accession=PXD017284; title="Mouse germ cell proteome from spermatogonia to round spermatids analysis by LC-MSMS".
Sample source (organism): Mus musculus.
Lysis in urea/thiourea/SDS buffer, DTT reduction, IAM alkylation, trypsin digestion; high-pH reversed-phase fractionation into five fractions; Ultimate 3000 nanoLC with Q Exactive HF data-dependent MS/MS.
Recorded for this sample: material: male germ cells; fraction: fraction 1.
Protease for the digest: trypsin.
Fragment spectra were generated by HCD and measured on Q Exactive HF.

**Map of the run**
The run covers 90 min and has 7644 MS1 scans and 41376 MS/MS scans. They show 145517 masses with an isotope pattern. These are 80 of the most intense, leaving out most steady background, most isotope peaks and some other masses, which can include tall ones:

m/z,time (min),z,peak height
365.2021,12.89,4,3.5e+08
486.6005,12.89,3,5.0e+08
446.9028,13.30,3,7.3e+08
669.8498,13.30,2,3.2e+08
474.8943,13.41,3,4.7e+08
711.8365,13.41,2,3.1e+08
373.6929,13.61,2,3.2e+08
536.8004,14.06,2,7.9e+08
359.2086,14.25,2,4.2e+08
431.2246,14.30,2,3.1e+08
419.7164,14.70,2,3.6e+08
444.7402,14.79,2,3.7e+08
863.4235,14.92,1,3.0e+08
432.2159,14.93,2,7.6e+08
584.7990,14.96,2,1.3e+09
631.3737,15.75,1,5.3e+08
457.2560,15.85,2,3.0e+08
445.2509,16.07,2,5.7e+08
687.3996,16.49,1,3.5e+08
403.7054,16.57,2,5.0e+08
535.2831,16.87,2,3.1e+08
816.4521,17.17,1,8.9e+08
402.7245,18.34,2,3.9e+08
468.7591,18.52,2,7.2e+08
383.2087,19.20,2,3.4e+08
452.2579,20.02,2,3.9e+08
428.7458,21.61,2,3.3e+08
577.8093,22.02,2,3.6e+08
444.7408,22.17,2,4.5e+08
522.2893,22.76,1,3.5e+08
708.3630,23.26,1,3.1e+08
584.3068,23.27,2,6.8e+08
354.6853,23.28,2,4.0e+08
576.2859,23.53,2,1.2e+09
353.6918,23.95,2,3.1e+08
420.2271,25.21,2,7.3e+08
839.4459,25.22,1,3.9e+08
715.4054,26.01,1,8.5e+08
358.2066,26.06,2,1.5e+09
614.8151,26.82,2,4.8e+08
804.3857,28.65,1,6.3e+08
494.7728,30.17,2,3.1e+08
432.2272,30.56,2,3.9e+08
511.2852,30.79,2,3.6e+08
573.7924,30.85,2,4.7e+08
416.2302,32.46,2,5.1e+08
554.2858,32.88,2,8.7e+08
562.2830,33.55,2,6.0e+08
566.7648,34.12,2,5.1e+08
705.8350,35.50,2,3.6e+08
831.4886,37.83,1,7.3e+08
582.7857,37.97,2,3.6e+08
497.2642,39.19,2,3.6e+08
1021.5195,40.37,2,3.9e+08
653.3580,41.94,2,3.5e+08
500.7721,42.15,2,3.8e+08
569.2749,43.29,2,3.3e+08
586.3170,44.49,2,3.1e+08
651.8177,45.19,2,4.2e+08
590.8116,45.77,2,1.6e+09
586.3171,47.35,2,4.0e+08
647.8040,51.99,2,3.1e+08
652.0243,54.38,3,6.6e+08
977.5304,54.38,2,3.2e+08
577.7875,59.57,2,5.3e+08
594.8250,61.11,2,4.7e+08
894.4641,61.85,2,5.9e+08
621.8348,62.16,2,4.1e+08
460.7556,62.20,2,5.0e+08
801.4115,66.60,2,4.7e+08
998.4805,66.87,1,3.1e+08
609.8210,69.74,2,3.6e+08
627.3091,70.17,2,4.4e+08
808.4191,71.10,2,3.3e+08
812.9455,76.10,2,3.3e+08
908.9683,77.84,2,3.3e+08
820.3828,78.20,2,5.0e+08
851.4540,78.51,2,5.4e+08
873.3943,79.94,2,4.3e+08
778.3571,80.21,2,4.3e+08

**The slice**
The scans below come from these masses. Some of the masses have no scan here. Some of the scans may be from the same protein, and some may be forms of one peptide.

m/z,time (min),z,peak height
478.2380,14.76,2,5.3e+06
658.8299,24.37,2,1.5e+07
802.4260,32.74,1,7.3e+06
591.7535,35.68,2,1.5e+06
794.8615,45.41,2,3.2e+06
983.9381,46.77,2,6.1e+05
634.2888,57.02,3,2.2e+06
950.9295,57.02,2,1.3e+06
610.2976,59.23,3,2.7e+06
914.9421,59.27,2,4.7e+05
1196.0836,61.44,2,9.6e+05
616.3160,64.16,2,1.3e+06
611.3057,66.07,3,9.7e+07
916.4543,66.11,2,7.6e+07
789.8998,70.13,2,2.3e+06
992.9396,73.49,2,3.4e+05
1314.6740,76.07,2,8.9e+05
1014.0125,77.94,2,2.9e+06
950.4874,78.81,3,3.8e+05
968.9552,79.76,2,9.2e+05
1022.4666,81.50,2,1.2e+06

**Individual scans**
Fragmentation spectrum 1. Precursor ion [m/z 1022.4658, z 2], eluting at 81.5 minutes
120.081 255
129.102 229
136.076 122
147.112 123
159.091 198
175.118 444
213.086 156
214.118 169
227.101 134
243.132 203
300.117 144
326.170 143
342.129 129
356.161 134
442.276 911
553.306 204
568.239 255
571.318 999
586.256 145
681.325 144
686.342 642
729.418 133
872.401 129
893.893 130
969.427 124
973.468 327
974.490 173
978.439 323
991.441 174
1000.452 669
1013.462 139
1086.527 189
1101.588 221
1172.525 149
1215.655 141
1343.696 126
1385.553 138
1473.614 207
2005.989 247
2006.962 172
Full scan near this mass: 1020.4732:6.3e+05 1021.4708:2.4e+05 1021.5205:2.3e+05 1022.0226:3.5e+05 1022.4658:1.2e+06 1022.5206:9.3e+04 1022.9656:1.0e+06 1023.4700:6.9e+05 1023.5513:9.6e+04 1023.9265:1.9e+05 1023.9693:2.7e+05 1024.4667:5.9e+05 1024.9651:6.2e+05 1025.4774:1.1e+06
ID: VNPTVFFDITADDEPLGR, carrying a calcium ion in place of two protons (+37.947 Da) at an undetermined site [40%]
Protein: Peptidyl-prolyl cis-trans isomerase A (Ppia, P17742), if the peptide is right
Fragment ions:
- y5, 571.32
- y4, 442.28
- y6, 686.34
- y1, 175.12
- imm F, 120.08
- b13, 1473.61
- y5-H2O, 553.31
- b2, 214.12
- b10, 1172.53
- precursor-H2O++, 1013.46
- internal EP, 227.10
- internal DEP, 342.13
- y8, 872.40

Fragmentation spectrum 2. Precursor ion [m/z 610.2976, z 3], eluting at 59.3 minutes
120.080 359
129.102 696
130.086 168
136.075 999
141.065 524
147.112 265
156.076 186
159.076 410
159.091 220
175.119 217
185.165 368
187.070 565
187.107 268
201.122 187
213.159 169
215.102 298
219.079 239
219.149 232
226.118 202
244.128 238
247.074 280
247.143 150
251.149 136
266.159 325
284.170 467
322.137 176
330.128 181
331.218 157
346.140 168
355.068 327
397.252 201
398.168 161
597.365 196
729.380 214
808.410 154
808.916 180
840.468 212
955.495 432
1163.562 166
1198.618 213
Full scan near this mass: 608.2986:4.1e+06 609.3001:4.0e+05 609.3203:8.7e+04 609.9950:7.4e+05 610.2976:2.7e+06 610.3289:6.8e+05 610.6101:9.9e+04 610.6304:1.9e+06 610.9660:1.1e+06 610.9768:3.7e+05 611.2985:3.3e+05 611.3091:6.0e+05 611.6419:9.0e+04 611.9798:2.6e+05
ID: ADVDMVDKN(+0.98)GWSLLHK [99%]
Protein: Rabankyrin-5 (Ankfy1, Q810B6)
Fragment ions:
- y1-H2O, 129.10
- b2, 187.07
- y2, 284.17
- y8, 955.50
- a2, 159.08
- y2-H2O, 266.16
- y1, 147.11
- imm W, 159.09
- y10, 1198.62
- y7, 840.47
- y3, 397.25
- y5, 597.37
- internal DVD, 330.13
- internal VDM, 346.14
- y1-NH3, 130.09

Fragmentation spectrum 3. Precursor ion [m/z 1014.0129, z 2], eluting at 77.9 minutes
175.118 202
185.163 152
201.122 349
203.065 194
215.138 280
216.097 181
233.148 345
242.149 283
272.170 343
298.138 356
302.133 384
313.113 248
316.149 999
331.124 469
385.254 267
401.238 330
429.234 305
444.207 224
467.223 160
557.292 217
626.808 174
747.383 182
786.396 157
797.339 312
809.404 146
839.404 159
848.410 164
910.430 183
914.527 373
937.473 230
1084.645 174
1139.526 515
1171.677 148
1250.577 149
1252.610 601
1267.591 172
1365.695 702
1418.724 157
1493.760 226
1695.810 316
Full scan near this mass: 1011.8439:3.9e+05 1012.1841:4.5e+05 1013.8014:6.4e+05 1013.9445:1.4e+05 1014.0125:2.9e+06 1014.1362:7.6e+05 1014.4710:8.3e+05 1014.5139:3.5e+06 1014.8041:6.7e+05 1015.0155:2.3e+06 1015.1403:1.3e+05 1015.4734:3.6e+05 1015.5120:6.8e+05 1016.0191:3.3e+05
ID: LSDLQTQLSHEIQSDVLT [99%]
Protein: DNA-directed RNA polymerase II subunit RPB3 (Polr2c, P97760)
Fragment ions:
- b3, 316.15
- b12, 1365.70
- b11, 1252.61
- internal QSD, 331.12
- internal SDV, 302.13
- b3-H2O, 298.14
- b2, 201.12
- y2, 233.15
- a4, 401.24
- b15, 1695.81
- b4, 429.23
- internal LQ, 242.15
- y2-H2O, 215.14
- internal QSD-H2O, 313.11
- b13, 1493.76
- internal SDLQ, 444.21
- b5, 557.29
- internal SD, 203.07
- b13++, 747.38
- internal QS, 216.10
- b11++, 626.81
- b15++, 848.41
- internal LSHE, 467.22
- b15-H2O++, 839.40
- b7, 786.40

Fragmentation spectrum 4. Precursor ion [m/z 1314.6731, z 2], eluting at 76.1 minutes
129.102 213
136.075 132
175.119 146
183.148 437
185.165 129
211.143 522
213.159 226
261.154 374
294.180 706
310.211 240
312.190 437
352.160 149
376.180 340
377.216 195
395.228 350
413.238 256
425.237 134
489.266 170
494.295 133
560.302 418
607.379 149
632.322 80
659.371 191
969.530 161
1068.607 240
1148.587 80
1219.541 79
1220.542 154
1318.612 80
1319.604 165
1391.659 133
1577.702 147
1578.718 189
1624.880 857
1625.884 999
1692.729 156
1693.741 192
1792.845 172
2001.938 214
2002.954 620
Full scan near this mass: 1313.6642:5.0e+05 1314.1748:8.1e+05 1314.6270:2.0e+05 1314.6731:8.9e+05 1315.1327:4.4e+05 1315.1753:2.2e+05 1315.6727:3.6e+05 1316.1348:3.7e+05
ID: VLPLTTPLVDGEDESSGASVVAIDNK via the M+2 peak [90%]
Protein: TSC22 domain family protein 1 (Tsc22d1, P62500)
Fragment ions:
- internal PLT-H2O, 294.18
- y20 13C, 2002.95
- internal PLT, 312.19
- y5, 560.30
- y2, 261.15
- y3, 376.18
- internal PLTT, 413.24
- b3, 310.21
- b2, 213.16
- y20, 2001.94
- y1-H2O, 129.10
- y17 13C, 1693.74
- y6, 659.37
- y16 13C, 1578.72
- y4, 489.27
- y17, 1692.73
- b6-H2O, 607.38
- y16, 1577.70
- internal PLVD, 425.24
- y14, 1391.66
- a2, 185.17

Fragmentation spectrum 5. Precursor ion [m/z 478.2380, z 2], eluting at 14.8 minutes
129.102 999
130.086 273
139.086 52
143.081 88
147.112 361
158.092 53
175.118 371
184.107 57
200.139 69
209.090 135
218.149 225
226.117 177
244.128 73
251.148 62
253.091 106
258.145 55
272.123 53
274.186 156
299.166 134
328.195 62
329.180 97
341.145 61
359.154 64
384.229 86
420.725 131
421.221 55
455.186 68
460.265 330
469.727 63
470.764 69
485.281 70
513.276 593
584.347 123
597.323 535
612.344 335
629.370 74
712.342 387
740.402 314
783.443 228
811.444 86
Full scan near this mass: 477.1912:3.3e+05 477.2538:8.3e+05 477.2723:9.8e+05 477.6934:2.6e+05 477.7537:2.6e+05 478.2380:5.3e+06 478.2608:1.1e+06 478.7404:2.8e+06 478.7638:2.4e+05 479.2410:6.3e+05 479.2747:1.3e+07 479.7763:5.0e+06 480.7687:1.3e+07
ID: DKDHWVR [99%]
Protein: Protein-lysine N-trimethyltransferase SMYD5 (Smyd5, Q3TYX3)
Fragment ions:
- y4, 597.32
- y5, 712.34
- y1, 175.12
- y3, 460.27
- b2-H2O, 226.12
- y2, 274.19
- y4++, 299.17
- y6++, 420.73
- b2, 244.13
- b3, 359.15
- precursor-NH3++, 469.73
- b3-H2O, 341.15
- y1-NH3, 158.09

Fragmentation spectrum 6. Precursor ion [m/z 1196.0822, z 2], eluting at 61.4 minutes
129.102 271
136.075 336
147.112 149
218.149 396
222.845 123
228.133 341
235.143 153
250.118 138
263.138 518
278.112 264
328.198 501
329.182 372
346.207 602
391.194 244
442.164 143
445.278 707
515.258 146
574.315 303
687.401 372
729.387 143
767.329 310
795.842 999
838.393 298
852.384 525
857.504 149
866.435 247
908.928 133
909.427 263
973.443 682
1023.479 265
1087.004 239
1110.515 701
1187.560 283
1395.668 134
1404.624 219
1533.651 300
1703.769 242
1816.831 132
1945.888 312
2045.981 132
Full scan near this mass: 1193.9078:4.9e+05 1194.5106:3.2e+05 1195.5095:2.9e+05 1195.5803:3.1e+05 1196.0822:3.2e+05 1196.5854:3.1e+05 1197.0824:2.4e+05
ID: RGATELTHEDYMEGILEVQAK via the M+1 peak [99%]
Protein: 26S proteasome regulatory subunit 6A (Psmc3, O88685)
Fragment ions:
- b14++, 795.84
- y4, 445.28
- b10, 1110.52
- b17++, 973.44
- y3, 346.21
- b15++, 852.38
- y3-H2O, 328.20
- y2, 218.15
- y6, 687.40
- y3-NH3, 329.18
- internal VQ, 228.13
- imm Y, 136.08
- b17, 1945.89
- b13++, 767.33
- y5, 574.32
- b13, 1533.65
- y1-H2O, 129.10
- b16++ 13C, 909.43
- b8, 866.44
- b15, 1703.77
- b19++, 1087.00
- b12, 1404.62
- y8, 857.50
- y1, 147.11
- b5, 515.26
- b7, 729.39
- y12, 1395.67
- b16++, 908.93
- b16, 1816.83

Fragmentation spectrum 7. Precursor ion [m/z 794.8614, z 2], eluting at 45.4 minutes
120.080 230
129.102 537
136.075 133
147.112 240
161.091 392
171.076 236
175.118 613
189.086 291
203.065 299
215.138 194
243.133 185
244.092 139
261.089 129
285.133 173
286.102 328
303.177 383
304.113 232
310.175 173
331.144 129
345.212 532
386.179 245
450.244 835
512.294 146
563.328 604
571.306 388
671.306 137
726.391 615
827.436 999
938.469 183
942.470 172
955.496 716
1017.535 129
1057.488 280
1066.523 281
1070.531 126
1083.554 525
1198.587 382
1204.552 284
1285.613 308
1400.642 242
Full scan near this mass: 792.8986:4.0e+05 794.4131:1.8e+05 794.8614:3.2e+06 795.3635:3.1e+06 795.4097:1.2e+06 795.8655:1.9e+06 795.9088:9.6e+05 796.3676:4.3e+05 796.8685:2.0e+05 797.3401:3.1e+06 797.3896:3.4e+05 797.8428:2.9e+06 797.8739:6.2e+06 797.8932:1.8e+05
ID: TSDSDQQTYLFQR [99%]
Protein: Optineurin (Optn, Q8K3K8)
Fragment ions:
- y6, 827.44
- y3, 450.24
- y7, 955.50
- y5, 726.39
- y1, 175.12
- y4, 563.33
- y8, 1083.55
- a2, 161.09
- y2, 303.18
- y9, 1198.59
- b3-H2O, 286.10
- y10, 1285.61
- internal SD, 203.07
- b2, 189.09
- y8-NH3, 1066.52
- y11, 1400.64
- b2-H2O, 171.08
- b3, 304.11
- imm F, 120.08
- y7-NH3, 938.47
- internal DQ, 244.09
- imm Y, 136.08

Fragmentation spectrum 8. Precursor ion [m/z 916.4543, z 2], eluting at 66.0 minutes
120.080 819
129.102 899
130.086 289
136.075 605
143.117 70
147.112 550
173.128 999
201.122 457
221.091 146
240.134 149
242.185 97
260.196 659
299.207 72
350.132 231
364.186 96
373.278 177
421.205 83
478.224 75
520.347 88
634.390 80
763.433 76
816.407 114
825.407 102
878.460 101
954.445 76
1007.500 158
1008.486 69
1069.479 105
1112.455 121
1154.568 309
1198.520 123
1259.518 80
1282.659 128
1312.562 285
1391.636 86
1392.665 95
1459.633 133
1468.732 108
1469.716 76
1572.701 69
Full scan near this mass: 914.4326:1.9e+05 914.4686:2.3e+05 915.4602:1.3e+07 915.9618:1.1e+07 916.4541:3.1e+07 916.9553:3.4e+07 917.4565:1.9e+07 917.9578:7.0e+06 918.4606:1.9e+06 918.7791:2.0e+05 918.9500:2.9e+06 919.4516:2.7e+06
ID: SIYGEKFEDENFILK [99%]
Protein: Peptidyl-prolyl cis-trans isomerase A (Ppia, P17742)
Fragment ions:
- a2, 173.13
- y1-H2O, 129.10
- imm F, 120.08
- y2, 260.20
- imm Y, 136.08
- y1, 147.11
- b2, 201.12
- y9, 1154.57
- y1-NH3, 130.09
- b11, 1312.56
- internal YGE, 350.13
- y3, 373.28
- y8, 1007.50
- internal YG, 221.09
- b12, 1459.63
- y10, 1282.66
- b10, 1198.52
- y12, 1468.73
- b9, 1069.48
- b7, 825.41
- y7, 878.46
- y2-H2O, 242.19
- b3, 364.19
- y4, 520.35
- b4, 421.21
- y5, 634.39
- y6, 763.43
- b8, 954.45
- internal YGEK, 478.22
- b13, 1572.70

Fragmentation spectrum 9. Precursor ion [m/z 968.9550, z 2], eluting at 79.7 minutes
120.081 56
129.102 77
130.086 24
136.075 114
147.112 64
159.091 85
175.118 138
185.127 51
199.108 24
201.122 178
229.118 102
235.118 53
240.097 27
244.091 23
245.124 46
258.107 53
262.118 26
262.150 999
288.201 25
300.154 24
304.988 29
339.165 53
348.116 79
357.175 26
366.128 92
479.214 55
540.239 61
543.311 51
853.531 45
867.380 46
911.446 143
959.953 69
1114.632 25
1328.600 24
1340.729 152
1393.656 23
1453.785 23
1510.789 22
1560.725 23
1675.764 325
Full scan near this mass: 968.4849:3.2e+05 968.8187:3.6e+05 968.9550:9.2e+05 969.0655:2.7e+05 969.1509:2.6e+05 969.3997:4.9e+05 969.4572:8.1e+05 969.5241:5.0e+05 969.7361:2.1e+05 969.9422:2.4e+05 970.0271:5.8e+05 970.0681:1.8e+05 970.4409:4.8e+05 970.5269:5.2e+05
ID: DSYLILETLPTEYDSR with a sodium ion in place of a proton (+21.982 Da) (unlocalised) [90%]
Protein: 26S proteasome regulatory subunit 6A (Psmc3, O88685)
Fragment ions:
- y2, 262.15
- b14, 1675.76
- y15++, 911.45
- y1, 175.12
- imm Y, 136.08
- b3, 366.13
- b3-H2O, 348.12
- precursor-H2O++, 959.95
- y4, 540.24
- b4, 479.21
- y2-NH3, 245.12
- y7, 867.38
- y11-NH3, 1328.60
- internal PT, 199.11
- b13, 1560.73

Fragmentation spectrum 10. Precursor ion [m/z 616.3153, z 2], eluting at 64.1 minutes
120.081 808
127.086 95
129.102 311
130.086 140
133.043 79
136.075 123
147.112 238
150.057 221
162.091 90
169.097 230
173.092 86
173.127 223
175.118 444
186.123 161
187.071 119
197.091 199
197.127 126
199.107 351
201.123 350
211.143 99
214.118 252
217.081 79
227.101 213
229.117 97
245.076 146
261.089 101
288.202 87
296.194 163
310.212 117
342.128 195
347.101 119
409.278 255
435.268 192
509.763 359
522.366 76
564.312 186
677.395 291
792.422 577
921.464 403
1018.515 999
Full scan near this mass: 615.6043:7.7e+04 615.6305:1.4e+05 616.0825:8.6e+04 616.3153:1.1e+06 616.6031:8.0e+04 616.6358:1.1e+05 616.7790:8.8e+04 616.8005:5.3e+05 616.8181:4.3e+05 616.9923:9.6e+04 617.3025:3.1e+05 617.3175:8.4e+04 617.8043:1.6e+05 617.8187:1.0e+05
ID: VNPEDLEFIR [99%]
Protein: TBC1 domain family member 25 (Tbc1d25, A1A5B6)
Fragment ions:
- y8, 1018.52
- imm F, 120.08
- y6, 792.42
- y1, 175.12
- y7, 921.46
- y8++, 509.76
- internal PE-CO, 199.11
- internal DL-CO, 201.12
- y5, 677.40
- b2, 214.12
- internal PE, 227.10
- b2-NH3, 197.09
- internal PED, 342.13
- y3, 435.27
- y4, 564.31
- a2, 186.12
- internal ED, 245.08
- internal DL, 229.12
- y2, 288.20
- internal ED-CO, 217.08

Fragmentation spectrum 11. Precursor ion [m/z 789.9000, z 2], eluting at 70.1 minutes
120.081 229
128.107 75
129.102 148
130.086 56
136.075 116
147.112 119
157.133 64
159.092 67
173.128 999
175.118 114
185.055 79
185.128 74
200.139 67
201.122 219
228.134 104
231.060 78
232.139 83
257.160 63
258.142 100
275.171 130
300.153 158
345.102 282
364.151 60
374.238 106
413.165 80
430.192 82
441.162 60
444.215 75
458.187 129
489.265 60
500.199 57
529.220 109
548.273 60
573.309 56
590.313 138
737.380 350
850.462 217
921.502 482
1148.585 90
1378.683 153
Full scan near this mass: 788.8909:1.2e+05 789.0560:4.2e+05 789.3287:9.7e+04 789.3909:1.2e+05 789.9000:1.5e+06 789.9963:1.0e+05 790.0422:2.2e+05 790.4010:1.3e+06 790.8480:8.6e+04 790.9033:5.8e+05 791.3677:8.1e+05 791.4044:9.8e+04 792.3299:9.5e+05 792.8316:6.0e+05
ID: SINDN(+0.98)IAIFTDVQK [80%] or SIN(+0.98)DNIAIFTDVQK [15%]
Protein: Cytoskeleton-associated protein 4 (Ckap4, Q8BMK4)
Fragment ions (top candidate):
- a2, 173.13
- y8, 921.50
- y6, 737.38
- internal NDN(+0.98), 345.10
- imm F, 120.08
- b2, 201.12
- y7, 850.46
- internal N(+0.98)IA, 300.15
- y12, 1378.68
- y1-H2O, 129.10
- y5, 590.31
- y2, 275.17
- internal INDN(+0.98), 458.19
- y1, 147.11
- y3, 374.24
- internal IN, 228.13
- y2-NH3, 258.14
- b4, 430.19
- b4-NH3, 413.17
- internal DN(+0.98), 231.06
- internal IA, 185.13
- internal IN-CO, 200.14
- internal IA-CO, 157.13
- y2-H2O, 257.16
- internal FTD, 364.15
- y4, 489.27
- y1-NH3, 130.09

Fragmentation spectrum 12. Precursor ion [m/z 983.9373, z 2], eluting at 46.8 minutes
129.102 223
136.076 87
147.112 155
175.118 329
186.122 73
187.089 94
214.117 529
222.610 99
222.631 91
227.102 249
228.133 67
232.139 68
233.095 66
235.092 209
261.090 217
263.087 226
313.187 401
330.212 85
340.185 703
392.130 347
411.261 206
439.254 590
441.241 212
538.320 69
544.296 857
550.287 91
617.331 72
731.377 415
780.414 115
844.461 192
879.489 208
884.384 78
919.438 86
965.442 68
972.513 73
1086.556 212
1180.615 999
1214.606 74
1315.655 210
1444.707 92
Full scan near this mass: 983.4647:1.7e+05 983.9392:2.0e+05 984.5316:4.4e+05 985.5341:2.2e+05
ID: MMEMETQNQINSNQLR [99%]
Protein: Ecotropic viral integration site 5 protein (Evi5, P97366)
Fragment ions:
- y6, 731.38
- b3, 392.13
- y1, 175.12
- b2, 263.09
- y9, 1086.56
- y11, 1315.66
- a2, 235.09
- y7, 844.46
- y12, 1444.71
- y10, 1214.61
- y8, 972.51
- y5, 617.33

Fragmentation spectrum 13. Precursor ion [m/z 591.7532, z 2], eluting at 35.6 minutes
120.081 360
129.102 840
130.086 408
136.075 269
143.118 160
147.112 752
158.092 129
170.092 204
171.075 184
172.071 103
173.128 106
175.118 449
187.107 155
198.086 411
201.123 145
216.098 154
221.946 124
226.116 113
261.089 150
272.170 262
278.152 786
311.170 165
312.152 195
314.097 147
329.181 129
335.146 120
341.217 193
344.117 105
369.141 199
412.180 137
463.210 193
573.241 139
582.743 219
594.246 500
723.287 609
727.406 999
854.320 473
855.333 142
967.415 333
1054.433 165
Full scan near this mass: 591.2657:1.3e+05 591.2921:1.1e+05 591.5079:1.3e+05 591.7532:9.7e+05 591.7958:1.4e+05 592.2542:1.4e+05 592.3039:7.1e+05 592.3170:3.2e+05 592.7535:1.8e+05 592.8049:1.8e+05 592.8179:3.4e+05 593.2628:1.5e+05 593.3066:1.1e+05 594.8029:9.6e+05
ID: QSLMEMQC(+57.02)R [99%]
Protein: Optineurin (Optn, Q8K3K8)
Fragment ions:
- y5, 723.29
- y4, 594.25
- y6, 854.32
- y1, 175.12
- b2-H2O, 198.09
- y7, 967.42
- precursor-H2O++, 582.74
- b3-NH3, 312.15
- y3, 463.21
- b3-H2O, 311.17
- y8, 1054.43
- b2, 216.10
- b3, 329.18
- y1-NH3, 158.09
- y2, 335.15

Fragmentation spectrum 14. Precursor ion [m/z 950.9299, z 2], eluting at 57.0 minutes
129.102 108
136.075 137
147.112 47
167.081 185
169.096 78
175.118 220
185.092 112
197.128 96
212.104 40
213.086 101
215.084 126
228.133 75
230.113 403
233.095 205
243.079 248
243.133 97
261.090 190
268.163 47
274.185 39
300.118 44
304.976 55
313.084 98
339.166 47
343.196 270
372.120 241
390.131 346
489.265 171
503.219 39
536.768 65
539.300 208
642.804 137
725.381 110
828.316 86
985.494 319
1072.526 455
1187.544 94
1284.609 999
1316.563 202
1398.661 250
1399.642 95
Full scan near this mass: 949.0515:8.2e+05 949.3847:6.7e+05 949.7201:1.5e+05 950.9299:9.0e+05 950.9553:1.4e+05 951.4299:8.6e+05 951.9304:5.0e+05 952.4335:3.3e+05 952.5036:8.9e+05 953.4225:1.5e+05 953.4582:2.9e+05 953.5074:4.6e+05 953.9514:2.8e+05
ID: EMELNPDSPYWHQVR [99%]
Protein: Putative phospholipase B-like 2 (Plbd2, Q3TCN2)
Fragment ions:
- y10, 1284.61
- y8, 1072.53
- b3, 390.13
- y7, 985.49
- y11, 1398.66
- b2-H2O, 243.08
- b3-H2O, 372.12
- y1, 175.12
- y4, 539.30
- a2, 233.10
- b2, 261.09
- internal SP-H2O, 167.08
- y10++, 642.80
- imm Y, 136.08
- internal SP, 185.09
- y5, 725.38
- internal PD, 213.09
- internal EL, 243.13
- y9, 1187.54
- internal LN, 228.13
- y8++, 536.77
- internal PDS, 300.12
- internal NP, 212.10
- b4, 503.22
- y2, 274.19

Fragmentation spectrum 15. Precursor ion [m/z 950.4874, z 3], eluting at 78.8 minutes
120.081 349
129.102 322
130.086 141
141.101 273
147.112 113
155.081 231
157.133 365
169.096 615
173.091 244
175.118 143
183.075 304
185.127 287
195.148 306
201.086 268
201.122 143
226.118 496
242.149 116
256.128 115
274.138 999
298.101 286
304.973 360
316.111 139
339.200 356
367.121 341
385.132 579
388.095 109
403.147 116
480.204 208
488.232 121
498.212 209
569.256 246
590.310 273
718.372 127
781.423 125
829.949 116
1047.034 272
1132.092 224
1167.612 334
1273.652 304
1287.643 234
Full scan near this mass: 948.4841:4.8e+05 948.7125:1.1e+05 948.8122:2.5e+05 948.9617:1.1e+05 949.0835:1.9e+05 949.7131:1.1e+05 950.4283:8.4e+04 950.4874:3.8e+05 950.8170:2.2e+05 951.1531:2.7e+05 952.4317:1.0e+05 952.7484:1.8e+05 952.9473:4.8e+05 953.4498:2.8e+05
ID: EADSIAAVAELQQHIAELEIQKEEGK [90%]
Protein: Ecotropic viral integration site 5 protein (Evi5, P97366)
Fragment ions:
- b4-H2O, 385.13
- y21++, 1167.61
- y1-H2O, 129.10
- b2-H2O, 183.08
- y11, 1273.65
- b3-H2O, 298.10
- y5, 590.31
- y18++, 1047.03
- b2, 201.09
- b6-H2O, 569.26
- a2, 173.09
- y20++, 1132.09
- b5-H2O, 498.21
- y1-NH3, 130.09
- b3, 316.11
- y6, 718.37
- b4, 403.15
- internal AAV, 242.15
- y1, 147.11

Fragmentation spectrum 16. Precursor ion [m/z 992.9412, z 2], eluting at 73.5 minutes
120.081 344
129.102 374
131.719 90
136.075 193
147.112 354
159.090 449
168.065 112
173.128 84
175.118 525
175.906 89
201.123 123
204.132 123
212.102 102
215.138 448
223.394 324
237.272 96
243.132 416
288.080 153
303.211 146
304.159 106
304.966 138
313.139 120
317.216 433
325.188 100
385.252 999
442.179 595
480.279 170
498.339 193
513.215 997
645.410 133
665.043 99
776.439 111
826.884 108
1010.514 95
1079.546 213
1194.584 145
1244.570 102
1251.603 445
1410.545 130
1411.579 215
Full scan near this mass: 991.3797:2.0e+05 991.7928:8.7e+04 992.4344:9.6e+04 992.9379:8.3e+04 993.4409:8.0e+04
ID: LEEGGSC(+57.02)GN(+0.98)SSEMFLPLR via the M+1 peak [85%]
Protein: B-cell lymphoma/leukemia 10 (Bcl10, Q9Z0H7)
Fragment ions:
- y3, 385.25
- y1, 175.12
- a2, 215.14
- y11, 1251.60
- b2, 243.13
- imm F, 120.08
- y9, 1079.55
- y4, 498.34
- y10, 1194.58
- y5, 645.41
- y6, 776.44

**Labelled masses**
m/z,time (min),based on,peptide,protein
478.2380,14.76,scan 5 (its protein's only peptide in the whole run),DKDHWVR,Smyd5 (rests on one peptide)
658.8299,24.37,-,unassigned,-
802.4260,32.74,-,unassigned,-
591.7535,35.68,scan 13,QSLMEMQC(+57.02)R,Optn
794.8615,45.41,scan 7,TSDSDQQTYLFQR,Optn
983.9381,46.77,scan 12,MMEMETQNQINSNQLR,Evi5
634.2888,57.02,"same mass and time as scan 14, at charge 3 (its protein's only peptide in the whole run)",EMELNPDSPYWHQVR,Plbd2 (rests on one peptide)
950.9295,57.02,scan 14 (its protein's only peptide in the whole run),EMELNPDSPYWHQVR,Plbd2 (rests on one peptide)
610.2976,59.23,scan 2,ADVDMVDKN(+0.98)GWSLLHK,Ankfy1
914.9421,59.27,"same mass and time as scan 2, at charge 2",ADVDMVDKN(+0.98)GWSLLHK,Ankfy1
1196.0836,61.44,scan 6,RGATELTHEDYMEGILEVQAK via the M+1 peak,Psmc3
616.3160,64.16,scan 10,VNPEDLEFIR,Tbc1d25
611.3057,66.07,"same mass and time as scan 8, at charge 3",SIYGEKFEDENFILK,Ppia
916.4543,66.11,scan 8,SIYGEKFEDENFILK,Ppia
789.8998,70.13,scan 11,SINDN(+0.98)IAIFTDVQK (site uncertain),Ckap4
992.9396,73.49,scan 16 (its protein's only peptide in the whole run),LEEGGSC(+57.02)GN(+0.98)SSEMFLPLR via the M+1 peak,Bcl10 (rests on one peptide)
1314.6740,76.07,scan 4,VLPLTTPLVDGEDESSGASVVAIDNK via the M+2 peak,Tsc22d1
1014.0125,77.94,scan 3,LSDLQTQLSHEIQSDVLT,Polr2c
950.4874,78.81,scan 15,EADSIAAVAELQQHIAELEIQKEEGK,Evi5
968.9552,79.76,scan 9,DSYLILETLPTEYDSR + a sodium ion in place of a proton (+21.982 Da) (site open),Psmc3
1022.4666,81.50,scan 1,"VNPTVFFDITADDEPLGR, carrying a calcium ion in place of two protons (+37.947 Da) at an undetermined site (only a guess)","Ppia, if the peptide is right"

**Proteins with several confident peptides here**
- Scans 6 and 9: 2 peptides of 26S proteasome regulatory subunit 6A (Psmc3, O88685). These scans cover residues 159-174 and 413-433 of its 442 residues.
- Scans 7 and 13: 2 peptides of Optineurin (Optn, Q8K3K8). These scans cover residues 516-524 and 529-541 of its 584 residues.
- Scans 12 and 15: 2 peptides of Ecotropic viral integration site 5 protein (Evi5, P97366). These scans cover residues 587-602 and 654-679 of its 809 residues.